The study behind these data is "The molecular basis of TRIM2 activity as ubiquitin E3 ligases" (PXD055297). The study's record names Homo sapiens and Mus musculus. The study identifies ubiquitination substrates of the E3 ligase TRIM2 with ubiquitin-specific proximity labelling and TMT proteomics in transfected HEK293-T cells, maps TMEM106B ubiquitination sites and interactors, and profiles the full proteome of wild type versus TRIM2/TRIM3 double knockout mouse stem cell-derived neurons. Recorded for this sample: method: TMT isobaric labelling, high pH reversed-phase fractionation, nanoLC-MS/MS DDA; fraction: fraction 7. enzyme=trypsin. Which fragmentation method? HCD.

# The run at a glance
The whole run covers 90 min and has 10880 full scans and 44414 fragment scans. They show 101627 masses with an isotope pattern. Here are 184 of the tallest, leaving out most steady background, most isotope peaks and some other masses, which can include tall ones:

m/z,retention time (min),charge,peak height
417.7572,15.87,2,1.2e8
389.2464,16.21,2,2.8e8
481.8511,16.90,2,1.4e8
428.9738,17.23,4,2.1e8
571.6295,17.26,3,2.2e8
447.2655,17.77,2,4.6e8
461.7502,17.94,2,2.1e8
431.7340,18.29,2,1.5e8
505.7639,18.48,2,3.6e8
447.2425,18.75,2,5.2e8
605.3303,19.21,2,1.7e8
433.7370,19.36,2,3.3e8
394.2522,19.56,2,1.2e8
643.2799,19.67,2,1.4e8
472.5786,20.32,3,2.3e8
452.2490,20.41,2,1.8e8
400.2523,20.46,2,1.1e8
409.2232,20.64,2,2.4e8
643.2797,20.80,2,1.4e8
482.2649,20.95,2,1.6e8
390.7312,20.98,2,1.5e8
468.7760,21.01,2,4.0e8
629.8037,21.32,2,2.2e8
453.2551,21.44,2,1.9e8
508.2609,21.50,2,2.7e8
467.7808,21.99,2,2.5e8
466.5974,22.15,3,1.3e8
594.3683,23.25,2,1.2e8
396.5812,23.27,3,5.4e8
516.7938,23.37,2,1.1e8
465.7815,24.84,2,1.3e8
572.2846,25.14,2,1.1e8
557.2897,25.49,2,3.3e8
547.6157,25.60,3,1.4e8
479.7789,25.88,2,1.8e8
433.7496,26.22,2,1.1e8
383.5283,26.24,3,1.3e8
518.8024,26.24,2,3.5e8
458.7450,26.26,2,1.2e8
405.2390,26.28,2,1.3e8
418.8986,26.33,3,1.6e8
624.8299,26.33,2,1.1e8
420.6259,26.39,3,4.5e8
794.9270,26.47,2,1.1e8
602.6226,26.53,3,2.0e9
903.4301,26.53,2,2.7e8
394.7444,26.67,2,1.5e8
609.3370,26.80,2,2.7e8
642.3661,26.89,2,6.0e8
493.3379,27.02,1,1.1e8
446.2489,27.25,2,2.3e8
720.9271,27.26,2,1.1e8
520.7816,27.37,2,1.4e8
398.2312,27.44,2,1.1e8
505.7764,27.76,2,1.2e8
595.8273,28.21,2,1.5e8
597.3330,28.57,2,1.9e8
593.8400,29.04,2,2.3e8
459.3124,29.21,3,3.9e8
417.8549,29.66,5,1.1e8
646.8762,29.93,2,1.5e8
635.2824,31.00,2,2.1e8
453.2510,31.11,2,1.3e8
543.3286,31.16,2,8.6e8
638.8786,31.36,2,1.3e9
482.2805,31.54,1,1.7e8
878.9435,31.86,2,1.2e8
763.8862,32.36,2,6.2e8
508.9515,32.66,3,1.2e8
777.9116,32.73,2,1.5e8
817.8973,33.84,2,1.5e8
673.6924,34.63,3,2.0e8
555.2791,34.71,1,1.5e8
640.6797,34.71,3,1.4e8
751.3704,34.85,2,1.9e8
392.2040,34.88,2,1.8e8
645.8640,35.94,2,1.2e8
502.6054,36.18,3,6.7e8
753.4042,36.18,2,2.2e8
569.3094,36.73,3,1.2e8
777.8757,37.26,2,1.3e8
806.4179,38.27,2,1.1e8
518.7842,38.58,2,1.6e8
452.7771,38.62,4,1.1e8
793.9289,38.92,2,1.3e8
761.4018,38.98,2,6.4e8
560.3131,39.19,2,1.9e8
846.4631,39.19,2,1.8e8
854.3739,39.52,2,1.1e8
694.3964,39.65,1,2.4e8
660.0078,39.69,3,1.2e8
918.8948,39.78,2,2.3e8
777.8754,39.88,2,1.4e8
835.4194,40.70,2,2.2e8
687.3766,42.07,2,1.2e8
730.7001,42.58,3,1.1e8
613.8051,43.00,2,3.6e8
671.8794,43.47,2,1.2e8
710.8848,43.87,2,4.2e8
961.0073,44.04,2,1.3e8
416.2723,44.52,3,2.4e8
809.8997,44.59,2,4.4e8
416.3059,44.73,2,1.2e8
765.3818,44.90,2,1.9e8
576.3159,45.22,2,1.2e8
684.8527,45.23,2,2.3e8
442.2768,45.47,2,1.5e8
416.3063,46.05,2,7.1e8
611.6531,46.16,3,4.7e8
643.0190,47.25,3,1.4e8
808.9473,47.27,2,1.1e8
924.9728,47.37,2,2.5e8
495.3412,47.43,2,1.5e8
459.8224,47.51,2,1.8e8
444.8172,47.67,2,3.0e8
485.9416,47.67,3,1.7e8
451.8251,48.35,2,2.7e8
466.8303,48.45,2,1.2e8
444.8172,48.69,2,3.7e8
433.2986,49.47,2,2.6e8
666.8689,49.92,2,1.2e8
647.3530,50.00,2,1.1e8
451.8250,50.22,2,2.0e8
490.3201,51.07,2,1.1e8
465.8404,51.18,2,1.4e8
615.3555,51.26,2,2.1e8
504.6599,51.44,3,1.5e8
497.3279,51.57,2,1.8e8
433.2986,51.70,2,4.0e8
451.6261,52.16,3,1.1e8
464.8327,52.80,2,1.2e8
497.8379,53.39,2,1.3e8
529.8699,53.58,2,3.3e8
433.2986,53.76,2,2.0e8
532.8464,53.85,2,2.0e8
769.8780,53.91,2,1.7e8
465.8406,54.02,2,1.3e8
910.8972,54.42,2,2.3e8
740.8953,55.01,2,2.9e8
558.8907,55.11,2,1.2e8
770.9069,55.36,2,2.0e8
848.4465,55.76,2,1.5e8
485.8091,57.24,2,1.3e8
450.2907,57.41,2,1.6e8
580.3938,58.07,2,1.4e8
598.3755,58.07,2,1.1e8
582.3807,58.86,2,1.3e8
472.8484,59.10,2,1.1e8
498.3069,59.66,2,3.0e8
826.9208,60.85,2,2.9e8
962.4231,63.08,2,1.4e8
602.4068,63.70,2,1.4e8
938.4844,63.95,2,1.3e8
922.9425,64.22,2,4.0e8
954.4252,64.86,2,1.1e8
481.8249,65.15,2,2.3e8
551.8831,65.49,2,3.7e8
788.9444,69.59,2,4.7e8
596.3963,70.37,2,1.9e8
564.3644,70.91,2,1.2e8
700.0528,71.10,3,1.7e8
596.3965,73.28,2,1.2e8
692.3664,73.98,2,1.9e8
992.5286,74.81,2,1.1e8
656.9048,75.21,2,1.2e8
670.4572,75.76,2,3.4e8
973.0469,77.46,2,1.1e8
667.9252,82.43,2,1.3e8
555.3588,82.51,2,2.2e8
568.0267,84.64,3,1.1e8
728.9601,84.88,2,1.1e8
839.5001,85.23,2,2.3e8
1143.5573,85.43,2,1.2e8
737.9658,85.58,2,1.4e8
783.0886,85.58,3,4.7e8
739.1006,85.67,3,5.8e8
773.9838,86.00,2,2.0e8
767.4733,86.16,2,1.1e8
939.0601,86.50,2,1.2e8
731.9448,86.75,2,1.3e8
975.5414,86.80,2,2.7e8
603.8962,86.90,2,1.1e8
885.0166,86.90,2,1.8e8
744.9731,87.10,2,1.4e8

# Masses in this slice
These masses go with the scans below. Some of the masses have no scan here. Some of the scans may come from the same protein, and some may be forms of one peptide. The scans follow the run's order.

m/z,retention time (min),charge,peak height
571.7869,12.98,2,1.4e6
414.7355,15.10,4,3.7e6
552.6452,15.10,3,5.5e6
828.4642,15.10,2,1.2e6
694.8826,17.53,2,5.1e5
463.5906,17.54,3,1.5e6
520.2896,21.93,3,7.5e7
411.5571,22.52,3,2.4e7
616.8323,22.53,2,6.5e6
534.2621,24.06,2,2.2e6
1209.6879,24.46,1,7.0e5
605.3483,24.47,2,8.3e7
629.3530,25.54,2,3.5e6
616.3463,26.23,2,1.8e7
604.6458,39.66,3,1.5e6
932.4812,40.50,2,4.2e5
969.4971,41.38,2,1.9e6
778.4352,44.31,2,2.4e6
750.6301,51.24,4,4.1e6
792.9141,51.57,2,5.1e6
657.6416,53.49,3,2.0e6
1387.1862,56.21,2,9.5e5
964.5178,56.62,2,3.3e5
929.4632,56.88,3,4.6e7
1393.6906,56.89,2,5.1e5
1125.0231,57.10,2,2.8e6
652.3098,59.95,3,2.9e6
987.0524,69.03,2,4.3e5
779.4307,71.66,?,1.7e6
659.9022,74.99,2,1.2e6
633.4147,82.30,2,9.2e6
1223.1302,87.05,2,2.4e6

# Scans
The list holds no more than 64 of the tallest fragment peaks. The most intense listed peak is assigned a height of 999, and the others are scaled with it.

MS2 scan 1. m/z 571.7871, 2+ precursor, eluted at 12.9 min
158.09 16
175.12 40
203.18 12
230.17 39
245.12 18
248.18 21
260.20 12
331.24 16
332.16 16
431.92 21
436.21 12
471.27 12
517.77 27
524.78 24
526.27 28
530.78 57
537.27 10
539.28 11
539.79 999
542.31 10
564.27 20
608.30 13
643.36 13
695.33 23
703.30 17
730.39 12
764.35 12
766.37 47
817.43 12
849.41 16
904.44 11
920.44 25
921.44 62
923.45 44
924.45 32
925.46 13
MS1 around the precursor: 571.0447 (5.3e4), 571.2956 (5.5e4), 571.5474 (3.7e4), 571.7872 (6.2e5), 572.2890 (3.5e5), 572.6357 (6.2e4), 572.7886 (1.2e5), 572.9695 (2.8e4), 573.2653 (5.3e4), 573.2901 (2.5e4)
Candidate peptides: {"[TMT6plex]-M[Oxidation]ASATSSSR": "90%"}
Source protein: E3 ubiquitin-protein ligase UHRF1 (Uhrf1, Q8VDF2)
Labelled peaks: 175.12 [y1] | 436.21 [y4] | 537.27 [y5] | 608.30 [y6] | 695.33 [y7] | 766.37 [y8] | 158.09 [y1-NH3] | 245.12 [y2-NH3] | 332.16 [y3-NH3] | 471.27 [b3-CH4SO] | 542.31 [b4-CH4SO] | 643.36 [b5-CH4SO] | 730.39 [b6-CH4SO] | 539.79 [prec-CH4SO^2+] | 230.17 [tag ion]

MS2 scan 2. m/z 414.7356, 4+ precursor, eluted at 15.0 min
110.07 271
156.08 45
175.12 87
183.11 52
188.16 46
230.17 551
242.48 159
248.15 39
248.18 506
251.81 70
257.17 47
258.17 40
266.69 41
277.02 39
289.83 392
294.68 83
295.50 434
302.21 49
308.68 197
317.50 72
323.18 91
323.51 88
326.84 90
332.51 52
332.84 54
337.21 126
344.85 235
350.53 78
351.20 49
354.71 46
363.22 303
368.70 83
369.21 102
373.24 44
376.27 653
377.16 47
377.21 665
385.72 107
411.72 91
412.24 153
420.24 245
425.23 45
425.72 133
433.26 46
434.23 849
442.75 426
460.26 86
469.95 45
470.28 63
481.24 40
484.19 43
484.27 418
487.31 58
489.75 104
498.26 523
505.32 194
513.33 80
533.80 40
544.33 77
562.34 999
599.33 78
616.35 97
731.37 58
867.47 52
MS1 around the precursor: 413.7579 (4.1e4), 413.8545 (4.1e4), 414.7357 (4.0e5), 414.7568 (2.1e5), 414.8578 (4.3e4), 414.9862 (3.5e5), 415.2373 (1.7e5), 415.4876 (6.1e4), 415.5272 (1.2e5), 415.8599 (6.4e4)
Candidate peptides: {"[TMT6plex]-RTEHNQVGEK[TMT6plex]": "99%"}
Source protein: a variant or close relative of Lamina-associated polypeptide 2, isoforms beta/delta/epsilon/gamma (Tmpo, Q61029)
Labelled peaks: 376.27 [y1] | 505.32 [y2] | 562.34 [y3] | 616.35 [b3] | 308.68 [b3^2+] | 377.21 [b4^2+] | 251.81 [b4^3+] | 867.47 [b5] | 434.23 [b5^2+] | 289.83 [b5^3+] | 498.26 [b6^2+] | 332.51 [b6^3+] | 487.31 [y2-H2O] | 544.33 [y3-H2O] | 599.33 [b3-NH3] | 368.70 [b4-NH3^2+] | 425.23 [b5-H2O^2+] | 425.72 [b5-NH3^2+] | 489.75 [b6-NH3^2+] | 110.07 [imm(H)] | 230.17 [tag ion] | 332.84 [b6^3+ isotope]

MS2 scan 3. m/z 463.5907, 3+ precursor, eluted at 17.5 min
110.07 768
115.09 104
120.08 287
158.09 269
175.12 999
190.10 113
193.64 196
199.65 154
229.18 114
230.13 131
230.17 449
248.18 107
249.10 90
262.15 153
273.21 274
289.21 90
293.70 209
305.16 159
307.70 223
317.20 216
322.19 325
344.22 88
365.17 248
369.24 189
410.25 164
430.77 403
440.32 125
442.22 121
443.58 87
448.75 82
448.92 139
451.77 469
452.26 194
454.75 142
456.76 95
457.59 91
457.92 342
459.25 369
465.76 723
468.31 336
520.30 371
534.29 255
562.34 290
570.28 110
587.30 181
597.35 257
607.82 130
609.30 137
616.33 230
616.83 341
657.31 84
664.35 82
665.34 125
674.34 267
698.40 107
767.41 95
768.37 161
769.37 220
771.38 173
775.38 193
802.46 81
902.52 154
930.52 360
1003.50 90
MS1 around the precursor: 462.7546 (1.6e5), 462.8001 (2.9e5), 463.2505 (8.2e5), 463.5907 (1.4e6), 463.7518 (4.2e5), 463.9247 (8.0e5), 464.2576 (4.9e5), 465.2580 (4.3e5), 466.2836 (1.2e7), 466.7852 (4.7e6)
Candidate peptides: {"[TMT6plex]-RVETSQHFR": "99%"}
Source protein: Lamina-associated polypeptide 2, isoforms beta/delta/epsilon/gamma (Tmpo, Q61029)
Labelled peaks: 175.12 [y1] | 322.19 [y2] | 459.25 [y3] | 230.13 [y3^2+] | 587.30 [y4] | 674.34 [y5] | 775.38 [y6] | 1003.50 [y8] | 193.64 [b1^2+] | 307.70 [b3^2+] | 802.46 [b5] | 930.52 [b6] | 465.76 [b6^2+] | 534.29 [b7^2+] | 158.09 [y1-NH3] | 305.16 [y2-NH3] | 442.22 [y3-NH3] | 570.28 [y4-NH3] | 657.31 [y5-NH3] | 468.31 [b2-NH3] | 597.35 [b3-NH3] | 698.40 [b4-NH3] | 456.76 [b6-H2O^2+] | 902.52 [a6] | 457.59 [prec-H2O^3+] | 457.92 [prec-NH3^3+] | 110.07 [imm(H)] | 120.08 [imm(F)] | 230.17 [tag ion]

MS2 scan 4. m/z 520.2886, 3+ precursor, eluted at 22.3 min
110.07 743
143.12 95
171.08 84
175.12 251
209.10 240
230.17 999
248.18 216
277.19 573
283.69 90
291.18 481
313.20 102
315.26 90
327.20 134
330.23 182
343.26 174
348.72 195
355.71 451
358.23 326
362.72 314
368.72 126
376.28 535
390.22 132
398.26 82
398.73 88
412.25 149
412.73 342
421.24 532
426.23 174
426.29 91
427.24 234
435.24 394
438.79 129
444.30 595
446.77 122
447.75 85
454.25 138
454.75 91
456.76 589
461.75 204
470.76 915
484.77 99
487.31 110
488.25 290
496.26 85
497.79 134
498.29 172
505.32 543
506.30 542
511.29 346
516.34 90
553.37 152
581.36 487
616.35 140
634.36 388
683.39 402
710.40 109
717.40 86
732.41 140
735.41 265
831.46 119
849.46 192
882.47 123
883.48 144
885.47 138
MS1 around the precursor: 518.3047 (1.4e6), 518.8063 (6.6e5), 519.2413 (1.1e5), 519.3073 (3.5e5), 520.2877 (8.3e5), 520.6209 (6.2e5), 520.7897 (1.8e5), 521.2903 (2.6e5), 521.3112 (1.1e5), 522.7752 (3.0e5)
Candidate peptides: {"[TMT6plex]-ITHENTEEK[TMT6plex]": "99%"}
Source protein: Centromere protein N (Cenpn, Q9CZW2)
Labelled peaks: 376.28 [y1] | 505.32 [y2] | 634.36 [y3] | 735.41 [y4] | 849.46 [y5] | 343.26 [b1] | 444.30 [b2] | 581.36 [b3] | 291.18 [b3^2+] | 710.40 [b4] | 355.71 [b4^2+] | 412.73 [b5^2+] | 487.31 [y2-H2O] | 616.35 [y3-H2O] | 717.40 [y4-H2O] | 426.29 [b2-H2O] | 454.25 [b6-H2O^2+] | 315.26 [a1] | 553.37 [a3] | 110.07 [imm(H)] | 230.17 [tag ion]

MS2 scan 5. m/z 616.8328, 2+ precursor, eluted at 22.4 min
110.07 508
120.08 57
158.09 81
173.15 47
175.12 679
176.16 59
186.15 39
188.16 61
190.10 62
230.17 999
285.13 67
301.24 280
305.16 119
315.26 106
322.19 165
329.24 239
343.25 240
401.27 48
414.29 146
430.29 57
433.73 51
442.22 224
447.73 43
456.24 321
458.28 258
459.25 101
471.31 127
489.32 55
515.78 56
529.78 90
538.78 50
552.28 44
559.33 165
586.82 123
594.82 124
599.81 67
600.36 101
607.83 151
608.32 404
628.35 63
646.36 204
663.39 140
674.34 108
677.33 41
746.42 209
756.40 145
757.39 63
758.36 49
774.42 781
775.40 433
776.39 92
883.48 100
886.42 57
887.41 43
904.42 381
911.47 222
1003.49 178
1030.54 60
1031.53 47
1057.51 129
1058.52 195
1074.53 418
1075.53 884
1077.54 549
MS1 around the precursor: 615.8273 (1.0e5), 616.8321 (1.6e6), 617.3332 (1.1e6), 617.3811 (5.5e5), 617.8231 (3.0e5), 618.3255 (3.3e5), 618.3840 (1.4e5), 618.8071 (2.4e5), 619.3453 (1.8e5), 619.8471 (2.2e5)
Relative to scan 3, this peptide measures about 156.10 Da lighter. Recurring here: scan 3's y1, y2, y3 and y5. Shifted by that mass, divided by the ion's charge: scan 3's b5 to 646.36 (b4 here), b6 to 774.42 (b5 here), b7^2+ to 456.24 (b6^2+ here).
Candidate peptides: {"[TMT6plex]-VETSQHFR": "99%"}
Source protein: Lamina-associated polypeptide 2, isoforms beta/delta/epsilon/gamma (Tmpo, Q61029)
Labelled peaks: 175.12 [y1] | 322.19 [y2] | 459.25 [y3] | 674.34 [y5] | 904.42 [y7] | 329.24 [b1] | 458.28 [b2] | 559.33 [b3] | 646.36 [b4] | 774.42 [b5] | 911.47 [b6] | 456.24 [b6^2+] | 529.78 [b7^2+] | 158.09 [y1-NH3] | 305.16 [y2-NH3] | 442.22 [y3-NH3] | 758.36 [y6-NH3] | 886.42 [y7-H2O] | 887.41 [y7-NH3] | 628.35 [b4-H2O] | 756.40 [b5-H2O] | 757.39 [b5-NH3] | 447.73 [b6-NH3^2+] | 301.24 [a1] | 430.29 [a2] | 746.42 [a5] | 883.48 [a6] | 607.83 [prec-H2O^2+] | 608.32 [prec-NH3^2+] | 285.13 [internal-HF] | 110.07 [imm(H)] | 120.08 [imm(F)] | 230.17 [tag ion]

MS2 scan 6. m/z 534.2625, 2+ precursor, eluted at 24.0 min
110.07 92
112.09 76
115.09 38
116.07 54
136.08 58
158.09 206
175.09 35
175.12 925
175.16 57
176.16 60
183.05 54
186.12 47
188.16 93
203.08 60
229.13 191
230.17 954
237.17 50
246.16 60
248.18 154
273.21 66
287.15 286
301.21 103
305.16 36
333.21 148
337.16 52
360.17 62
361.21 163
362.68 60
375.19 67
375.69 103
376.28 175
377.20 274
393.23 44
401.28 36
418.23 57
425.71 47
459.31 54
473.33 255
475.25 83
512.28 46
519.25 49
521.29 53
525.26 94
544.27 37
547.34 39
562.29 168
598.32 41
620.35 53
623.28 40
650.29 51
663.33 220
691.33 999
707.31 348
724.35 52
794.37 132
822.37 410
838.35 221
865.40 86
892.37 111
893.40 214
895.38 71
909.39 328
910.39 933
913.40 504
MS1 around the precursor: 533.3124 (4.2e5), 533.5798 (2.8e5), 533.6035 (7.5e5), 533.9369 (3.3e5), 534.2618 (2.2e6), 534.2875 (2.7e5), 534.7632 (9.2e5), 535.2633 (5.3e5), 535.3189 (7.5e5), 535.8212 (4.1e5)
Candidate peptides: {"[TMT6plex]-MGGSEMAR": "99%"}
Source protein: Aminopeptidase B (Rnpep, Q8VCT3)
Labelled peaks: 175.12 [y1] | 246.16 [y2] | 377.20 [y3] | 650.29 [y6] | 707.31 [y7] | 361.21 [b1] | 418.23 [b2] | 475.25 [b3] | 562.29 [b4] | 691.33 [b5] | 822.37 [b6] | 893.40 [b7] | 158.09 [y1-NH3] | 229.13 [y2-NH3] | 360.17 [y3-NH3] | 544.27 [b4-H2O] | 333.21 [a1] | 663.33 [a5] | 794.37 [a6] | 865.40 [a7] | 175.09 [internal-MA-CO] | 203.08 [internal-MA] | 112.09 [imm(R-NH3)] | 230.17 [tag ion]

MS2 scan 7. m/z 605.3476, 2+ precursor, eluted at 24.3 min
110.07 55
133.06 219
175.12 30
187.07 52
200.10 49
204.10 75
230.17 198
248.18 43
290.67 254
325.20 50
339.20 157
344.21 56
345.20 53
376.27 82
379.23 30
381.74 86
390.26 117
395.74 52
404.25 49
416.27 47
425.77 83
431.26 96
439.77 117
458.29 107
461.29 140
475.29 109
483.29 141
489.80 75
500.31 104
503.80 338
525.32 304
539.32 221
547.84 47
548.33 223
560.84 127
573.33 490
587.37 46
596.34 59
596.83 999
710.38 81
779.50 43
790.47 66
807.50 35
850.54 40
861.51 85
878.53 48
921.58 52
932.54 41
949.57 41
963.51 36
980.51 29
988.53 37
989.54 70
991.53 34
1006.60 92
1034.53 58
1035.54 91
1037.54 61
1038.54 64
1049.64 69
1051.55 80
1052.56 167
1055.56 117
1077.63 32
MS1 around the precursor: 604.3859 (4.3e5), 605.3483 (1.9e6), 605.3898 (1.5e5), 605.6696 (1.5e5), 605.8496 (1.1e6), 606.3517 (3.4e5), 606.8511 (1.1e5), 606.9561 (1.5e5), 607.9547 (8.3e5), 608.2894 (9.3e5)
Candidate peptides: {"[TMT6plex]-NRPPLAAGAN": "99%"}
Source protein: Lamina-associated polypeptide 2, isoforms beta/delta/epsilon/gamma (Tmpo, Q61029)
Labelled peaks: 133.06 [y1] | 204.10 [y2] | 710.38 [y8] | 344.21 [b1] | 500.31 [b2] | 807.50 [b5] | 404.25 [b5^2+] | 878.53 [b6] | 439.77 [b6^2+] | 949.57 [b7] | 475.29 [b7^2+] | 1006.60 [b8] | 503.80 [b8^2+] | 1077.63 [b9] | 539.32 [b9^2+] | 187.07 [y2-NH3] | 483.29 [b2-NH3] | 790.47 [b5-NH3] | 395.74 [b5-NH3^2+] | 861.51 [b6-NH3] | 431.26 [b6-NH3^2+] | 932.54 [b7-NH3] | 779.50 [a5] | 921.58 [a7] | 1049.64 [a9] | 596.34 [prec-H2O^2+] | 596.83 [prec-NH3^2+] | 200.10 [internal-AAG] | 379.23 [internal-PPLA] | 230.17 [tag ion]

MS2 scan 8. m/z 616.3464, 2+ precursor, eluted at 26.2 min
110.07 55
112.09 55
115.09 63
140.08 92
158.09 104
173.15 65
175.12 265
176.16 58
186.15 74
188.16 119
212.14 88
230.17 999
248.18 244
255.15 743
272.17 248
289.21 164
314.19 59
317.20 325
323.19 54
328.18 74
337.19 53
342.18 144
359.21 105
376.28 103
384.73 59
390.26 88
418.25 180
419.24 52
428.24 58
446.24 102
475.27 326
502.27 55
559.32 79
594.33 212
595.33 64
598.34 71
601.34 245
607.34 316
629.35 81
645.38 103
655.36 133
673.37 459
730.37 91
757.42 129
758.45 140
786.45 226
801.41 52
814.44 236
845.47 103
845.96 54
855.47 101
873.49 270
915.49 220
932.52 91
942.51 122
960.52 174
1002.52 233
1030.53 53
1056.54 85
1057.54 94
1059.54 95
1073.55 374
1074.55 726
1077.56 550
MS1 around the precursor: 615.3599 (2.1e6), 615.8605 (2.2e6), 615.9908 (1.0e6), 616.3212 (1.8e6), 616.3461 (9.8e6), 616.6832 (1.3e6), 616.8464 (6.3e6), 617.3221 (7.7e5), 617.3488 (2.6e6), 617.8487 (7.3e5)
Candidate peptides: {"[TMT6plex]-STGPTLSSPR": "99%"}
Source protein: E3 ubiquitin-protein ligase UHRF1 (Uhrf1, Q8VDF2)
Labelled peaks: 175.12 [y1] | 272.17 [y2] | 359.21 [y3] | 446.24 [y4] | 559.32 [y5] | 757.42 [y7] | 814.44 [y8] | 915.49 [y9] | 317.20 [b1] | 418.25 [b2] | 475.27 [b3] | 673.37 [b5] | 786.45 [b6] | 873.49 [b7] | 960.52 [b8] | 158.09 [y1-NH3] | 255.15 [y2-NH3] | 342.18 [y3-NH3] | 655.36 [b5-H2O] | 855.47 [b7-H2O] | 942.51 [b8-H2O] | 289.21 [a1] | 390.26 [a2] | 645.38 [a5] | 932.52 [a8] | 607.34 [prec-H2O^2+] | 112.09 [imm(R-NH3)] | 230.17 [tag ion]

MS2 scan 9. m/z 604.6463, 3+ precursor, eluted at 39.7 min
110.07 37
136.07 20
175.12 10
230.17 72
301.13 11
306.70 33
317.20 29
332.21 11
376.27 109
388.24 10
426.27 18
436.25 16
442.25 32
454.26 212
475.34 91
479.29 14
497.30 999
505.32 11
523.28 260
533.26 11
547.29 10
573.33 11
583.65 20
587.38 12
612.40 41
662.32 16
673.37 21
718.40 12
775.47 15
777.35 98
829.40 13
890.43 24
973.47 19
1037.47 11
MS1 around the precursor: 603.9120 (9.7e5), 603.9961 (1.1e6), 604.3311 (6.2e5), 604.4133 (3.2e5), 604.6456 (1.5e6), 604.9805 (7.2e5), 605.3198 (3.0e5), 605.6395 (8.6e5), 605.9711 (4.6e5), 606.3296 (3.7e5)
Candidate peptides: {"[TMT6plex]-TSEDDIM[Oxidation]YHVK[TMT6plex]": "98%"}
Source protein: E3 ubiquitin-protein ligase UHRF1 (Uhrf1, Q8VDF2)
Labelled peaks: 376.27 [y1] | 475.34 [y2] | 612.40 [y3] | 306.70 [y3^2+] | 775.47 [y4] | 388.24 [y4^2+] | 547.29 [b3] | 662.32 [b4] | 777.35 [b5] | 890.43 [b6] | 1037.47 [b7] | 973.47 [b7-CH4SO] | 110.07 [imm(H)] | 136.07 [imm(Y)] | 230.17 [tag ion]

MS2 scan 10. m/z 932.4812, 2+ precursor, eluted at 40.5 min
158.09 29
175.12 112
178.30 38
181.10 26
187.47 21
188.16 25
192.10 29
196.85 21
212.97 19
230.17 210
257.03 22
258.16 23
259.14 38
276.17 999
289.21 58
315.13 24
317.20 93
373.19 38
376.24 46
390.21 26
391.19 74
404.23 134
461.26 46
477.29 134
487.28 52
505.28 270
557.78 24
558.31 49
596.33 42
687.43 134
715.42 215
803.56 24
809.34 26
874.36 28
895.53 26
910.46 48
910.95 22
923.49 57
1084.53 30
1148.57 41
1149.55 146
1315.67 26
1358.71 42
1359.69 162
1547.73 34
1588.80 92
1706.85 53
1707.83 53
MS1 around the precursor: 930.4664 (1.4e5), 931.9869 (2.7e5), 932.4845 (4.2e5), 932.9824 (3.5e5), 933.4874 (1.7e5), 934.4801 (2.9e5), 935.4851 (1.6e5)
Candidate peptides: {"[TMT6plex]-SSTPLPTVSSSAEN[Deamidated]TR": "70%"}
Source protein: Lamina-associated polypeptide 2, isoforms beta/delta/epsilon/gamma (Tmpo, Q61029), if the peptide is right
Labelled peaks: 175.12 [y1] | 276.17 [y2] | 391.19 [y3] | 1149.55 [y11] | 1359.69 [y13] | 1547.73 [y15] | 317.20 [b1] | 404.23 [b2] | 505.28 [b3] | 715.42 [b5] | 1588.80 [b14] | 158.09 [y1-NH3] | 258.16 [y2-H2O] | 259.14 [y2-NH3] | 373.19 [y3-H2O] | 487.28 [b3-H2O] | 289.21 [a1] | 376.24 [a2] | 477.29 [a3] | 687.43 [a5] | 923.49 [prec-H2O^2+] | 230.17 [tag ion]

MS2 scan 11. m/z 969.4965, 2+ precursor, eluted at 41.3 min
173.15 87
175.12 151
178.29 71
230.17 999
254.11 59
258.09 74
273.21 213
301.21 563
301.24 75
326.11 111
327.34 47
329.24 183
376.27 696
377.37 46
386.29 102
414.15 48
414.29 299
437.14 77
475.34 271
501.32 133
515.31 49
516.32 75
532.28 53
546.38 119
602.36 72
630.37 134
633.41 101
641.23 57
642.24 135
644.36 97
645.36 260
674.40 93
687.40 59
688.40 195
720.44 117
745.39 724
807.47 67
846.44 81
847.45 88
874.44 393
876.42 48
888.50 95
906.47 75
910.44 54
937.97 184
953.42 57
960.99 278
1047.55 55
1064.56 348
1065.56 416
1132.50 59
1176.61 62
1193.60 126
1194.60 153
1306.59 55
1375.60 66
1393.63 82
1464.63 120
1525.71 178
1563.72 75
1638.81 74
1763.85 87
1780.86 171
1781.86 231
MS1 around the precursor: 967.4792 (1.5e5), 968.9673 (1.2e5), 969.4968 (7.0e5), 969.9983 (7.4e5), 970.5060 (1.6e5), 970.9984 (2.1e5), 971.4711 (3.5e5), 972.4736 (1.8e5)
Candidate peptides: {"[TMT6plex]-ALSEDEPC[Carbamidomethyl]SSSAVK[TMT6plex]": "99%"}
Source protein: E3 ubiquitin-protein ligase UHRF1 (Uhrf1, Q8VDF2)
Labelled peaks: 376.27 [y1] | 475.34 [y2] | 546.38 [y3] | 633.41 [y4] | 720.44 [y5] | 807.47 [y6] | 1064.56 [y8] | 1193.60 [y9] | 301.21 [b1] | 414.29 [b2] | 501.32 [b3] | 630.37 [b4] | 745.39 [b5] | 874.44 [b6] | 273.21 [a1] | 386.29 [a2] | 846.44 [a6] | 258.09 [internal-PC[Carbamidomethyl]] | 230.17 [tag ion] | 847.45 [a6 isotope] | 1065.56 [y8 isotope] | 1194.60 [y9 isotope]

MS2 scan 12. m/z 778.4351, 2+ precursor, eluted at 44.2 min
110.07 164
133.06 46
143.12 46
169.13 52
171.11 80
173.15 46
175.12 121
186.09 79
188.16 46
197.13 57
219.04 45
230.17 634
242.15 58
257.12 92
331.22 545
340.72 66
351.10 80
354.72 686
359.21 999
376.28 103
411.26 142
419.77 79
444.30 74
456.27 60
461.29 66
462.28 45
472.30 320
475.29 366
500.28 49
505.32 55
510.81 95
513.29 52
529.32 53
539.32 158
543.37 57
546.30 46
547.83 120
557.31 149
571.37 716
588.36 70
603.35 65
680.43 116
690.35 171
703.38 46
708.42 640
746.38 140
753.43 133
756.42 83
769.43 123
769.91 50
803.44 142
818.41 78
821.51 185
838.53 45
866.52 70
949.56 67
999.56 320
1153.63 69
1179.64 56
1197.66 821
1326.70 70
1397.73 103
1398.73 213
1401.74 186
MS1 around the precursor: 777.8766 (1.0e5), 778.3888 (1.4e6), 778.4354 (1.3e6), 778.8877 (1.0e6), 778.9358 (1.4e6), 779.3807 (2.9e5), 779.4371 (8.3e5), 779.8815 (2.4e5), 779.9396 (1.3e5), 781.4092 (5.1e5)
Candidate peptides: {"[TMT6plex]-EPTPVLGSGASVGR": "99%"}
Source protein: Lamina-associated polypeptide 2, isoforms beta/delta/epsilon/gamma (Tmpo, Q61029)
Labelled peaks: 175.12 [y1] | 546.30 [y6] | 690.35 [y8] | 803.44 [y9] | 999.56 [y11] | 500.28 [y11^2+] | 1197.66 [y13] | 359.21 [b1] | 456.27 [b2] | 557.31 [b3] | 753.43 [b5] | 866.52 [b6] | 1179.64 [y13-H2O] | 331.22 [a1] | 529.32 [a3] | 769.43 [prec-H2O^2+] | 411.26 [internal-TPVL] | 230.17 [tag ion]

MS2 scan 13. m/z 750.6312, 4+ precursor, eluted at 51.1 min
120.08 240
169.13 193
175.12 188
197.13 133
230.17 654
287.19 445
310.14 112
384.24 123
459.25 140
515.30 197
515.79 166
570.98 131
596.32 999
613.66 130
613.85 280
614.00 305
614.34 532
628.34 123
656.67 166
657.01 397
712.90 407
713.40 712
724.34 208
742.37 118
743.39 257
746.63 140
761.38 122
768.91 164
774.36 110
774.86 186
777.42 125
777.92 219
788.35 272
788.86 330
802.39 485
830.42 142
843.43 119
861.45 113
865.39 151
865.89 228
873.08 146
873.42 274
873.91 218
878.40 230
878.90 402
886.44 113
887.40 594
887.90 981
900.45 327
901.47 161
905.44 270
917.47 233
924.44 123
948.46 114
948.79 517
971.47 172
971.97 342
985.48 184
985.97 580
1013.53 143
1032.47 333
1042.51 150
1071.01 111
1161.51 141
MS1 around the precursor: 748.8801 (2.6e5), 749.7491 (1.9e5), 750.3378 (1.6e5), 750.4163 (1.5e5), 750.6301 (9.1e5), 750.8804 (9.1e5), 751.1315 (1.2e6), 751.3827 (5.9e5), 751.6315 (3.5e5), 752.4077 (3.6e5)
Candidate peptides: {"[TMT6plex]-GPPDFSSDEEREPTPVLGSGASVGR[Methyl]GR": "80%"}
Source protein: Lamina-associated polypeptide 2, isoforms beta/delta/epsilon/gamma (Tmpo, Q61029), if the peptide is right
Labelled peaks: 175.12 [y1] | 917.47 [y10] | 459.25 [y10^2+] | 515.79 [y11^2+] | 613.85 [y13^2+] | 712.90 [y15^2+] | 777.42 [y16^2+] | 613.66 [y18^3+] | 656.67 [y19^3+] | 287.19 [b1] | 384.24 [b2] | 596.32 [b4] | 743.39 [b5] | 830.42 [b6] | 1032.47 [b8] | 1161.51 [b9] | 788.35 [b12^2+] | 887.40 [b14^2+] | 985.48 [b16^2+] | 628.34 [y6-NH3] | 843.43 [y9-NH3] | 900.45 [y10-NH3] | 1013.53 [y11-NH3] | 768.91 [y16-NH3^2+] | 878.40 [b14-H2O^2+] | 878.90 [b14-NH3^2+] | 169.13 [internal-PV-CO] | 197.13 [internal-PV] | 310.14 [internal-PPD] | 120.08 [imm(F)] | 230.17 [tag ion] | 777.92 [y16^2+ isotope] | 788.86 [b12^2+ isotope] | 887.90 [b14^2+ isotope]

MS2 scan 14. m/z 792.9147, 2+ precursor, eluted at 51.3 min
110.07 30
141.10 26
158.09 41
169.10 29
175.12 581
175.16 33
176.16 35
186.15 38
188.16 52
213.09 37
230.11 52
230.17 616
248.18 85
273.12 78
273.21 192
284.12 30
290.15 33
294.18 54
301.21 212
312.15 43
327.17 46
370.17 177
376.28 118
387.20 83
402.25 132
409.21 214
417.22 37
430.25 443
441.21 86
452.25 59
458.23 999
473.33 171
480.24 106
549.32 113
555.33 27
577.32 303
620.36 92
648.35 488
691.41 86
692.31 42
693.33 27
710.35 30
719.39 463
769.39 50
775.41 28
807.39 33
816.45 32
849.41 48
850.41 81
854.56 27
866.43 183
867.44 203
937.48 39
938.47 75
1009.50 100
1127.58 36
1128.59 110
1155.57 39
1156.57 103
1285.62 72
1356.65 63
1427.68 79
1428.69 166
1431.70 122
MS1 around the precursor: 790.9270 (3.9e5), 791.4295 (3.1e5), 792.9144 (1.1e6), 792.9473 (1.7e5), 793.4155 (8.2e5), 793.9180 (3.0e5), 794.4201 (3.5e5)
Candidate peptides: {"[TMT6plex]-AEFAAPPVDAPDR": "99%"}
Source protein: Exosome complex component RRP43 (Exosc8, Q9D753)
Labelled peaks: 175.12 [y1] | 290.15 [y2] | 387.20 [y3] | 458.23 [y4] | 769.39 [y7] | 866.43 [y8] | 937.48 [y9] | 1155.57 [y11] | 301.21 [b1] | 430.25 [b2] | 577.32 [b3] | 648.35 [b4] | 719.39 [b5] | 816.45 [b6] | 1127.58 [b9] | 158.09 [y1-NH3] | 273.12 [y2-NH3] | 370.17 [y3-NH3] | 441.21 [y4-NH3] | 849.41 [y8-NH3] | 273.21 [a1] | 402.25 [a2] | 549.32 [a3] | 620.36 [a4] | 141.10 [internal-AP-CO] | 169.10 [internal-AP] | 213.09 [internal-PD] | 284.12 [internal-DAP] | 294.18 [internal-PPV] | 312.15 [internal-PVD] | 409.21 [internal-PPVD] | 480.24 [internal-PPVDA] | 230.17 [tag ion] | 867.44 [y8 isotope]

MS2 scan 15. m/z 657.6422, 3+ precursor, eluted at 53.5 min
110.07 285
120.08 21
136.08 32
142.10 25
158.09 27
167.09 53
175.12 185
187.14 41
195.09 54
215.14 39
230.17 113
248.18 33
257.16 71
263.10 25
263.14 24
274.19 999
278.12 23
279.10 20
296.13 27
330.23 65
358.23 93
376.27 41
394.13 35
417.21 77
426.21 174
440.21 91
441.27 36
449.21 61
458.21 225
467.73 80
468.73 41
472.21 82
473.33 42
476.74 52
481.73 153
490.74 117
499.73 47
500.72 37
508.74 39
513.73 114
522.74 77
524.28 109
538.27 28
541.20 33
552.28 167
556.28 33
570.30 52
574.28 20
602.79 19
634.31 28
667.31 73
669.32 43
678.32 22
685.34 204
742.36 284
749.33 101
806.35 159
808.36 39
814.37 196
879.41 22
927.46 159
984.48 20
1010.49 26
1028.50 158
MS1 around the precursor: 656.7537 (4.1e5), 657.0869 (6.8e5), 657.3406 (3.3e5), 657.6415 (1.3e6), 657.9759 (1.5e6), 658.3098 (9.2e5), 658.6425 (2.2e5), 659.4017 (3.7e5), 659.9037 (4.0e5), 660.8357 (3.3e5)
Candidate peptides: {"[TMT6plex]-QM[Oxidation]EDGHTLFDYDVR": "99%"}
Source protein: E3 ubiquitin-protein ligase UHRF1 (Uhrf1, Q8VDF2)
Labelled peaks: 175.12 [y1] | 274.19 [y2] | 552.28 [y4] | 667.31 [y5] | 814.37 [y6] | 927.46 [y7] | 1028.50 [y8] | 358.23 [b1] | 634.31 [b3] | 749.33 [b4] | 806.35 [b5] | 472.21 [b6^2+] | 522.74 [b7^2+] | 158.09 [y1-NH3] | 257.16 [y2-NH3] | 1010.49 [y8-H2O] | 574.28 [y9-H2O^2+] | 602.79 [y10-H2O^2+] | 441.27 [b2-CH4SO] | 685.34 [b4-CH4SO] | 742.36 [b5-CH4SO] | 513.73 [b7-H2O^2+] | 330.23 [a1] | 167.09 [internal-GH-CO] | 187.14 [internal-TL-CO] | 195.09 [internal-GH] | 215.14 [internal-TL] | 263.10 [internal-FD] | 278.12 [internal-GHT-H2O] | 279.10 [internal-DY] | 296.13 [internal-GHT] | 394.13 [internal-DYD] | 541.20 [internal-FDYD] | 110.07 [imm(H)] | 120.08 [imm(F)] | 136.08 [imm(Y)] | 230.17 [tag ion]

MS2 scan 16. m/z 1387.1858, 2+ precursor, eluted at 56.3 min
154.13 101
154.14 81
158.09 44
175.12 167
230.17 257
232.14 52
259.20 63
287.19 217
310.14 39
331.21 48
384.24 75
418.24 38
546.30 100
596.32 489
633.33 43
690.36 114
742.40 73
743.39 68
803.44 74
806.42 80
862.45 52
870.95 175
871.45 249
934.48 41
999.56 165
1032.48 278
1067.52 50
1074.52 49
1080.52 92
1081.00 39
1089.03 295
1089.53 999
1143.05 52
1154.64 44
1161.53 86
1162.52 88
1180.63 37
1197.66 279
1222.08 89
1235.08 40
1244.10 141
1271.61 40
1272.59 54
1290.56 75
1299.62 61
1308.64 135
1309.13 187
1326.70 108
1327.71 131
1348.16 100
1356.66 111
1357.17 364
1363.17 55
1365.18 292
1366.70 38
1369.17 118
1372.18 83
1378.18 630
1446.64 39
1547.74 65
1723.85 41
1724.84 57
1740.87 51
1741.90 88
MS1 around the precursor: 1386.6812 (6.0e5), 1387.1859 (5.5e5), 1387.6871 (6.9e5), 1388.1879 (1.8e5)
Candidate peptides: {"[TMT6plex]-GPPDFSSDEEREPTPVLGSGASVGR at M+1": "99%"}
Source protein: Lamina-associated polypeptide 2, isoforms beta/delta/epsilon/gamma (Tmpo, Q61029)
Labelled peaks: 175.12 [y1] | 232.14 [y2] | 331.21 [y3] | 418.24 [y4] | 546.30 [y6] | 633.33 [y7] | 690.36 [y8] | 803.44 [y9] | 999.56 [y11] | 1197.66 [y13] | 1326.70 [y14] | 806.42 [y16^2+] | 1740.87 [y17] | 870.95 [y17^2+] | 1089.03 [y21^2+] | 287.19 [b1] | 384.24 [b2] | 596.32 [b4] | 743.39 [b5] | 1032.48 [b8] | 1161.53 [b9] | 1290.56 [b10] | 1299.62 [b24^2+] | 158.09 [y1-NH3] | 1180.63 [y13-NH3] | 1723.85 [y17-NH3] | 1080.52 [y21-NH3^2+] | 1235.08 [y24-NH3^2+] | 259.20 [a1] | 1378.18 [prec-NH3^2+] | 310.14 [internal-PPD] | 230.17 [tag ion] | 871.45 [y17^2+ isotope] | 1089.53 [y21^2+ isotope] | 1327.71 [y14 isotope] | 1724.84 [y17-NH3 isotope]

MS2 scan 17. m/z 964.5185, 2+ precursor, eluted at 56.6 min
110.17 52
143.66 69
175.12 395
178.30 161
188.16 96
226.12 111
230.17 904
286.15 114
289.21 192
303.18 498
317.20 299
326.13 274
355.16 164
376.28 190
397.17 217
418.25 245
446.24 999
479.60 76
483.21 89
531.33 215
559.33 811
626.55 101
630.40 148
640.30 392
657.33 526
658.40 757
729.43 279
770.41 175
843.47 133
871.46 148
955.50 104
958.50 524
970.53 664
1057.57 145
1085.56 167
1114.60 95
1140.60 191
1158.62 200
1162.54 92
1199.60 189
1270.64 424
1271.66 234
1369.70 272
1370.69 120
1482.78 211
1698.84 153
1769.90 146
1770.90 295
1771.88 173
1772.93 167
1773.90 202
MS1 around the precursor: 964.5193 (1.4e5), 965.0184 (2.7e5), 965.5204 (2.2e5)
Candidate peptides: {"[TMT6plex]-SELVANN[Deamidated]VTLPAGEQR": "99%"}
Source protein: Lamina-associated polypeptide 2, isoforms beta/delta/epsilon/gamma (Tmpo, Q61029)
Labelled peaks: 175.12 [y1] | 303.18 [y2] | 657.33 [y6] | 770.41 [y7] | 871.46 [y8] | 970.53 [y9] | 1085.56 [y10] | 1199.60 [y11] | 1270.64 [y12] | 1369.70 [y13] | 1482.78 [y14] | 317.20 [b1] | 446.24 [b2] | 559.33 [b3] | 658.40 [b4] | 729.43 [b5] | 843.47 [b6] | 958.50 [b7] | 1057.57 [b8] | 1158.62 [b9] | 286.15 [y2-NH3] | 640.30 [y6-NH3] | 1140.60 [b9-H2O] | 289.21 [a1] | 418.25 [a2] | 531.33 [a3] | 630.40 [a4] | 226.12 [internal-PAG] | 355.16 [internal-PAGE] | 230.17 [tag ion]

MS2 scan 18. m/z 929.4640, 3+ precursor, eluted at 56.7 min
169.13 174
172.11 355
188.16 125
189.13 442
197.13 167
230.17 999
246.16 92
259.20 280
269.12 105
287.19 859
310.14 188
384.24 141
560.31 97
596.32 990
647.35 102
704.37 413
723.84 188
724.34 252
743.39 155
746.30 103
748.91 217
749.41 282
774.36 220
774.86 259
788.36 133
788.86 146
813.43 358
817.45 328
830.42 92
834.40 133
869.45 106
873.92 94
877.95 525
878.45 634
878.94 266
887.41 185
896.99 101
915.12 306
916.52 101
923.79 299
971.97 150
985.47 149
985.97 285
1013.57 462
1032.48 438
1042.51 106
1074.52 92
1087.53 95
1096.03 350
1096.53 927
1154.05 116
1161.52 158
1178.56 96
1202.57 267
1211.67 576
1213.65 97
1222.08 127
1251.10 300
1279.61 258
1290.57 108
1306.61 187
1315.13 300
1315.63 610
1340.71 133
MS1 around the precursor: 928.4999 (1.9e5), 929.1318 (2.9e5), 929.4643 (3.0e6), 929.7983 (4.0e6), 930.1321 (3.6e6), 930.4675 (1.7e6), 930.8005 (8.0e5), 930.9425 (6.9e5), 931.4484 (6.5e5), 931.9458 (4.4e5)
Candidate peptides: {"[TMT6plex]-GPPDFSSDEEREPTPVLGSGASVGR[Methyl]": "90%"}
Source protein: Lamina-associated polypeptide 2, isoforms beta/delta/epsilon/gamma (Tmpo, Q61029)
Labelled peaks: 189.13 [y1] | 246.16 [y2] | 560.31 [y6] | 647.35 [y7] | 704.37 [y8] | 817.45 [y9] | 916.52 [y10] | 1013.57 [y11] | 1211.67 [y13] | 1340.71 [y14] | 748.91 [y15^2+] | 813.43 [y16^2+] | 877.95 [y17^2+] | 1096.03 [y21^2+] | 287.19 [b1] | 384.24 [b2] | 596.32 [b4] | 743.39 [b5] | 830.42 [b6] | 1032.48 [b8] | 1161.52 [b9] | 1290.57 [b10] | 723.84 [b11^2+] | 788.36 [b12^2+] | 887.41 [b14^2+] | 985.47 [b16^2+] | 172.11 [y1-NH3] | 869.45 [y17-NH3^2+] | 1087.53 [y21-NH3^2+] | 259.20 [a1] | 923.79 [prec-NH3^3+] | 169.13 [internal-PV-CO] | 197.13 [internal-PV] | 310.14 [internal-PPD] | 230.17 [tag ion] | 724.34 [b11^2+ isotope] | 749.41 [y15^2+ isotope] | 788.86 [b12^2+ isotope] | 878.45 [y17^2+ isotope] | 985.97 [b16^2+ isotope]

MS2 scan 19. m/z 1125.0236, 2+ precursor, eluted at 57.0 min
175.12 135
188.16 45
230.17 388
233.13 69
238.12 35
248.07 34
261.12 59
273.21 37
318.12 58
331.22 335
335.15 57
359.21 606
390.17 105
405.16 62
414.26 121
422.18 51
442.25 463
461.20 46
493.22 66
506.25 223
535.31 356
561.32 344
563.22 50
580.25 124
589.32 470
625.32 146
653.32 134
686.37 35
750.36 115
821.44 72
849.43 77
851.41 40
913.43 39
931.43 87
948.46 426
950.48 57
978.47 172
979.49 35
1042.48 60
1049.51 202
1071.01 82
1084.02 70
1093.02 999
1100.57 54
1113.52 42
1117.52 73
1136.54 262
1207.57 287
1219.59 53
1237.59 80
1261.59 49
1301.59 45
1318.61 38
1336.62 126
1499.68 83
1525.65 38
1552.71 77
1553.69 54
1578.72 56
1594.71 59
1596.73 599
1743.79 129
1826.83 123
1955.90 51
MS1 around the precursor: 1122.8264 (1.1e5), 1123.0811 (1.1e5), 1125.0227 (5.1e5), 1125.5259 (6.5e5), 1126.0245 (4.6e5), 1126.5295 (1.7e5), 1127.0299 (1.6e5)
Candidate peptides: {"[TMT6plex]-EM[Oxidation]FPYEASTPTGISASC[Carbamidomethyl]R": "99%"}
Source protein: Lamina-associated polypeptide 2, isoforms beta/delta/epsilon/gamma (Tmpo, Q61029)
Labelled peaks: 175.12 [y1] | 335.15 [y2] | 422.18 [y3] | 493.22 [y4] | 580.25 [y5] | 851.41 [y8] | 948.46 [y9] | 1049.51 [y10] | 1136.54 [y11] | 1207.57 [y12] | 1336.62 [y13] | 1596.73 [y15] | 1743.79 [y16] | 359.21 [b1] | 506.25 [b2] | 653.32 [b3] | 750.36 [b4] | 913.43 [b5] | 1042.48 [b6] | 1113.52 [b7] | 1301.59 [b9] | 1499.68 [b11] | 318.12 [y2-NH3] | 405.16 [y3-NH3] | 563.22 [y5-NH3] | 931.43 [y9-NH3] | 1318.61 [y13-H2O] | 1578.72 [y15-H2O] | 1826.83 [y17-CH4SO] | 442.25 [b2-CH4SO] | 589.32 [b3-CH4SO] | 686.37 [b4-CH4SO] | 978.47 [b6-CH4SO] | 1237.59 [b9-CH4SO] | 331.22 [a1] | 625.32 [a3] | 1093.02 [prec-CH4SO^2+] | 233.13 [internal-PY-CO] | 248.07 [internal-SC[Carbamidomethyl]] | 261.12 [internal-PY] | 390.17 [internal-PYE] | 461.20 [internal-PYEA] | 230.17 [tag ion]

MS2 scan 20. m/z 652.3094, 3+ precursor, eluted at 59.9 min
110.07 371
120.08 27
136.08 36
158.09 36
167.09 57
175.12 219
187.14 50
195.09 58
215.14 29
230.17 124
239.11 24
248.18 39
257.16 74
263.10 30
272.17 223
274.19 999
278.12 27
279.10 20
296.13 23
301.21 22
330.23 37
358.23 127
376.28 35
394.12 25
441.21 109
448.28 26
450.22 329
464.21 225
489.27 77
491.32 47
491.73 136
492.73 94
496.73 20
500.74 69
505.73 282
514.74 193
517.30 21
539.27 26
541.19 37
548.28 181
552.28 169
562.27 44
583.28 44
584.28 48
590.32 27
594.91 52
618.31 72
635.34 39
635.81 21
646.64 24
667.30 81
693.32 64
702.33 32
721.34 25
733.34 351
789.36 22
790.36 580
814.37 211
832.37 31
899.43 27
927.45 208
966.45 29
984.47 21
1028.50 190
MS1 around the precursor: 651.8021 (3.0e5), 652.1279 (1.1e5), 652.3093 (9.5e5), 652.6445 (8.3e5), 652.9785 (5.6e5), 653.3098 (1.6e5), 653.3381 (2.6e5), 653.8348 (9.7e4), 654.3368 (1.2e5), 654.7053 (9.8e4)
Against scan 15, the neutral mass is about 16.00 Da lighter. The peaks in common include that scan's b1, y1, y2, y4, y5, y6, y7 and y8. Shifted by that mass, divided by the ion's charge: scan 15's b3 to 618.31, b4 to 733.34, b5 to 790.36, b6^2+ to 464.21, b7^2+ to 514.74.
Candidate peptides: {"[TMT6plex]-QMEDGHTLFDYDVR": "99%"}
Source protein: E3 ubiquitin-protein ligase UHRF1 (Uhrf1, Q8VDF2)
Labelled peaks: 175.12 [y1] | 274.19 [y2] | 552.28 [y4] | 667.30 [y5] | 814.37 [y6] | 927.45 [y7] | 1028.50 [y8] | 358.23 [b1] | 489.27 [b2] | 618.31 [b3] | 733.34 [b4] | 790.36 [b5] | 464.21 [b6^2+] | 514.74 [b7^2+] | 702.33 [b10^2+] | 158.09 [y1-NH3] | 257.16 [y2-NH3] | 505.73 [b7-H2O^2+] | 562.27 [b8-H2O^2+] | 635.81 [b9-H2O^2+] | 693.32 [b10-H2O^2+] | 832.37 [b12-H2O^2+] | 330.23 [a1] | 590.32 [a3] | 646.64 [prec-NH3^3+] | 167.09 [internal-GH-CO] | 187.14 [internal-TL-CO] | 195.09 [internal-GH] | 215.14 [internal-TL] | 239.11 [internal-HT] | 263.10 [internal-FD] | 278.12 [internal-GHT-H2O] | 279.10 [internal-DY] | 296.13 [internal-GHT] | 394.12 [internal-DYD] | 541.19 [internal-FDYD] | 110.07 [imm(H)] | 120.08 [imm(F)] | 136.08 [imm(Y)] | 230.17 [tag ion]

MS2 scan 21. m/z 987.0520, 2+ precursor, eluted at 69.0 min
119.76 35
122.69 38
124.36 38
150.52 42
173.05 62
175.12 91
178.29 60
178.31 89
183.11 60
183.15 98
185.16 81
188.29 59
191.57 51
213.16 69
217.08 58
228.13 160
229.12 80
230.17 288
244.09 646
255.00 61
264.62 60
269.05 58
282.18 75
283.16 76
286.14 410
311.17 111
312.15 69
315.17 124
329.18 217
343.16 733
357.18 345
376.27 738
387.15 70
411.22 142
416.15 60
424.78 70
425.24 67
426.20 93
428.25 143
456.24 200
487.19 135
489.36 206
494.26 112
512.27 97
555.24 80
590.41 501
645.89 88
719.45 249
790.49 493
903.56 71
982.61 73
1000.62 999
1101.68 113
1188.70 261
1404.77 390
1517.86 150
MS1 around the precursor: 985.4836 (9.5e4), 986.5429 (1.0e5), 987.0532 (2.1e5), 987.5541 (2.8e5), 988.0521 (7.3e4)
Candidate peptides: {"IDGAVISESTPIAETIK[TMT6plex]": "99%"}
Source protein: Lamina-associated polypeptide 2, isoforms beta/delta/epsilon/gamma (Tmpo, Q61029)
Labelled peaks: 376.27 [y1] | 489.36 [y2] | 590.41 [y3] | 719.45 [y4] | 790.49 [y5] | 903.56 [y6] | 1000.62 [y7] | 1101.68 [y8] | 1188.70 [y9] | 1404.77 [y11] | 1517.86 [y12] | 229.12 [b2] | 286.14 [b3] | 357.18 [b4] | 456.24 [b5] | 982.61 [y7-H2O] | 329.18 [a4] | 428.25 [a5] | 173.05 [internal-DG] | 185.16 [internal-VI-CO] | 213.16 [internal-VI] | 217.08 [internal-SE] | 228.13 [internal-GAV] | 244.09 [internal-DGA] | 282.18 [internal-PIA] | 343.16 [internal-DGAV] | 411.22 [internal-PIAE] | 512.27 [internal-PIAET] | 230.17 [tag ion]

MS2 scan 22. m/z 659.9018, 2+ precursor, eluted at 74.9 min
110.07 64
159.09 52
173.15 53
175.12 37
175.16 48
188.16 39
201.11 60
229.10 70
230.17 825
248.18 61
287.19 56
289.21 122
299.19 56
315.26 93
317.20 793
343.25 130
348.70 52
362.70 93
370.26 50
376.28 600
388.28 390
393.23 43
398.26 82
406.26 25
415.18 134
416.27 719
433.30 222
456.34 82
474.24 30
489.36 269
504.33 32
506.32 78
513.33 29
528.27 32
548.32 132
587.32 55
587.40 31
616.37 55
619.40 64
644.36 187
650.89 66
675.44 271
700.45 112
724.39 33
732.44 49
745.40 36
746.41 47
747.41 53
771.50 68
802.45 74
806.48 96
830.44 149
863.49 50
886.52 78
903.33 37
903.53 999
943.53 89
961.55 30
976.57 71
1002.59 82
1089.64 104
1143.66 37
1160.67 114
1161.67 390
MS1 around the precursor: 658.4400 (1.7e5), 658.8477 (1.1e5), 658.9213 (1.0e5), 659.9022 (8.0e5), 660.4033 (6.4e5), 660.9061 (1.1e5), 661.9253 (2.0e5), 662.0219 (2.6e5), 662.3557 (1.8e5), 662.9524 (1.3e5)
Candidate peptides: {"[TMT6plex]-SVPMWIK[TMT6plex]": "99%"}
Source protein: Lamina-associated polypeptide 2, isoforms beta/delta/epsilon/gamma (Tmpo, Q61029)
Labelled peaks: 376.28 [y1] | 489.36 [y2] | 675.44 [y3] | 806.48 [y4] | 903.53 [y5] | 1002.59 [y6] | 317.20 [b1] | 416.27 [b2] | 513.33 [b3] | 644.36 [b4] | 830.44 [b5] | 943.53 [b6] | 398.26 [b2-H2O] | 289.21 [a1] | 388.28 [a2] | 802.45 [a5] | 650.89 [prec-H2O^2+] | 201.11 [internal-PM-CO] | 229.10 [internal-PM] | 415.18 [internal-PMW] | 528.27 [internal-PMWI] | 159.09 [imm(W)] | 230.17 [tag ion]

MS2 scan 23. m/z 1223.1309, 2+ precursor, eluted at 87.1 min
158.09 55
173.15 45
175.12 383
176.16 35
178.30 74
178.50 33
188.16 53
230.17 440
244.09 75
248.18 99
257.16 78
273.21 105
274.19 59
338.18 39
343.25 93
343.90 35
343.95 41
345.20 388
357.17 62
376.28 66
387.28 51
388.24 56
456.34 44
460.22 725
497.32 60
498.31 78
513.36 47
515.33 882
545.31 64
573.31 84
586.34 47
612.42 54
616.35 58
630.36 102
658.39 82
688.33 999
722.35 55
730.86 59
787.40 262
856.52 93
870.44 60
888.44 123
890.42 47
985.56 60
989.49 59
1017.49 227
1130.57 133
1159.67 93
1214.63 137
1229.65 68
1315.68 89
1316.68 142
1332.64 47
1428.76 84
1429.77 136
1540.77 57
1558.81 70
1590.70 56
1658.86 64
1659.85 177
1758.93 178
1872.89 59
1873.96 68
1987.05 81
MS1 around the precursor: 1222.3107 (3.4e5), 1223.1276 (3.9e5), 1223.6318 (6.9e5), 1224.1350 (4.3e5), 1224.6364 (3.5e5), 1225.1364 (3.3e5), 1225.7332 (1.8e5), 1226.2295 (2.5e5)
Candidate peptides: {"[TMT6plex]-DDLDVTELSNEELLDQLVR": "99%"}
Source protein: Lamina-associated polypeptide 2, isoforms beta/delta/epsilon/gamma (Tmpo, Q61029)
Labelled peaks: 175.12 [y1] | 274.19 [y2] | 387.28 [y3] | 515.33 [y4] | 630.36 [y5] | 856.52 [y7] | 985.56 [y8] | 1315.68 [y11] | 1428.76 [y12] | 1658.86 [y14] | 345.20 [b1] | 460.22 [b2] | 573.31 [b3] | 688.33 [b4] | 787.40 [b5] | 888.44 [b6] | 1017.49 [b7] | 1130.57 [b8] | 158.09 [y1-NH3] | 257.16 [y2-NH3] | 497.32 [y4-H2O] | 498.31 [y4-NH3] | 1540.77 [y13-NH3] | 870.44 [b6-H2O] | 545.31 [a3] | 989.49 [a7] | 1214.63 [prec-NH3^2+] | 244.09 [internal-NE] | 357.17 [internal-LDQ] | 230.17 [tag ion] | 1316.68 [y11 isotope]

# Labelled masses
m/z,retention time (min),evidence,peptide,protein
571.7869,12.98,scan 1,[TMT6plex]-M[Oxidation]ASATSSSR,Uhrf1
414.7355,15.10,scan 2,[TMT6plex]-RTEHNQVGEK[TMT6plex],a variant or close relative of Tmpo
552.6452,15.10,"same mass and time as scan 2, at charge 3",[TMT6plex]-RTEHNQVGEK[TMT6plex],a variant or close relative of Tmpo
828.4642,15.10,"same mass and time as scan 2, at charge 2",[TMT6plex]-RTEHNQVGEK[TMT6plex],a variant or close relative of Tmpo
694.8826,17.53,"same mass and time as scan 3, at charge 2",[TMT6plex]-RVETSQHFR,Tmpo
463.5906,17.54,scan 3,[TMT6plex]-RVETSQHFR,Tmpo
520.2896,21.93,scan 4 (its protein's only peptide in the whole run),[TMT6plex]-ITHENTEEK[TMT6plex],Cenpn (rests on one peptide)
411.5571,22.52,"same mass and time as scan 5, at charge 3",[TMT6plex]-VETSQHFR,Tmpo
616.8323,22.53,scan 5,[TMT6plex]-VETSQHFR,Tmpo
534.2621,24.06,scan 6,[TMT6plex]-MGGSEMAR,Rnpep
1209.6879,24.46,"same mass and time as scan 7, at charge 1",[TMT6plex]-NRPPLAAGAN,Tmpo
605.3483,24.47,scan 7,[TMT6plex]-NRPPLAAGAN,Tmpo
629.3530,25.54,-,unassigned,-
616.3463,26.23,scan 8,[TMT6plex]-STGPTLSSPR,Uhrf1
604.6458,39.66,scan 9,[TMT6plex]-TSEDDIM[Oxidation]YHVK[TMT6plex],Uhrf1
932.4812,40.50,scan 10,[TMT6plex]-SSTPLPTVSSSAEN[Deamidated]TR (uncertain),"Tmpo, if the peptide is right"
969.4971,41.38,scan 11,[TMT6plex]-ALSEDEPC[Carbamidomethyl]SSSAVK[TMT6plex],Uhrf1
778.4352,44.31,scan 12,[TMT6plex]-EPTPVLGSGASVGR,Tmpo
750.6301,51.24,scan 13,[TMT6plex]-GPPDFSSDEEREPTPVLGSGASVGR[Methyl]GR (uncertain),"Tmpo, if the peptide is right"
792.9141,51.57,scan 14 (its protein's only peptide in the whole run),[TMT6plex]-AEFAAPPVDAPDR,Exosc8 (rests on one peptide)
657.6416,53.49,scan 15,[TMT6plex]-QM[Oxidation]EDGHTLFDYDVR,Uhrf1
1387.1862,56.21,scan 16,[TMT6plex]-GPPDFSSDEEREPTPVLGSGASVGR at M+1,Tmpo
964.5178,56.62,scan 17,[TMT6plex]-SELVANN[Deamidated]VTLPAGEQR,Tmpo
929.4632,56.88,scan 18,[TMT6plex]-GPPDFSSDEEREPTPVLGSGASVGR[Methyl],Tmpo
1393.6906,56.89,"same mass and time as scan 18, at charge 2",[TMT6plex]-GPPDFSSDEEREPTPVLGSGASVGR[Methyl],Tmpo
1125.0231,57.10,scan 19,[TMT6plex]-EM[Oxidation]FPYEASTPTGISASC[Carbamidomethyl]R,Tmpo
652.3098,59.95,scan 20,[TMT6plex]-QMEDGHTLFDYDVR,Uhrf1
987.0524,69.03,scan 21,IDGAVISESTPIAETIK[TMT6plex],Tmpo
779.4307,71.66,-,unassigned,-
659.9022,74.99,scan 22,[TMT6plex]-SVPMWIK[TMT6plex],Tmpo
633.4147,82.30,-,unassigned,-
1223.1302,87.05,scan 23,[TMT6plex]-DDLDVTELSNEELLDQLVR,Tmpo

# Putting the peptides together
- Scans 1, 8, 9, 11, 15 and 20: 5 peptides of E3 ubiquitin-protein ligase UHRF1 (Uhrf1, Q8VDF2). These scans cover residues 51-64, 159-183, 391-399 and 649-658 of its 782 residues.
- Scans 2, 3, 5, 7, 12, 16, 17, 18, 19, 21, 22 and 23: 11 peptides of Lamina-associated polypeptide 2, isoforms beta/delta/epsilon/gamma (Tmpo, Q61029) or of its close relatives. Scans 10 and 13 may belong here too.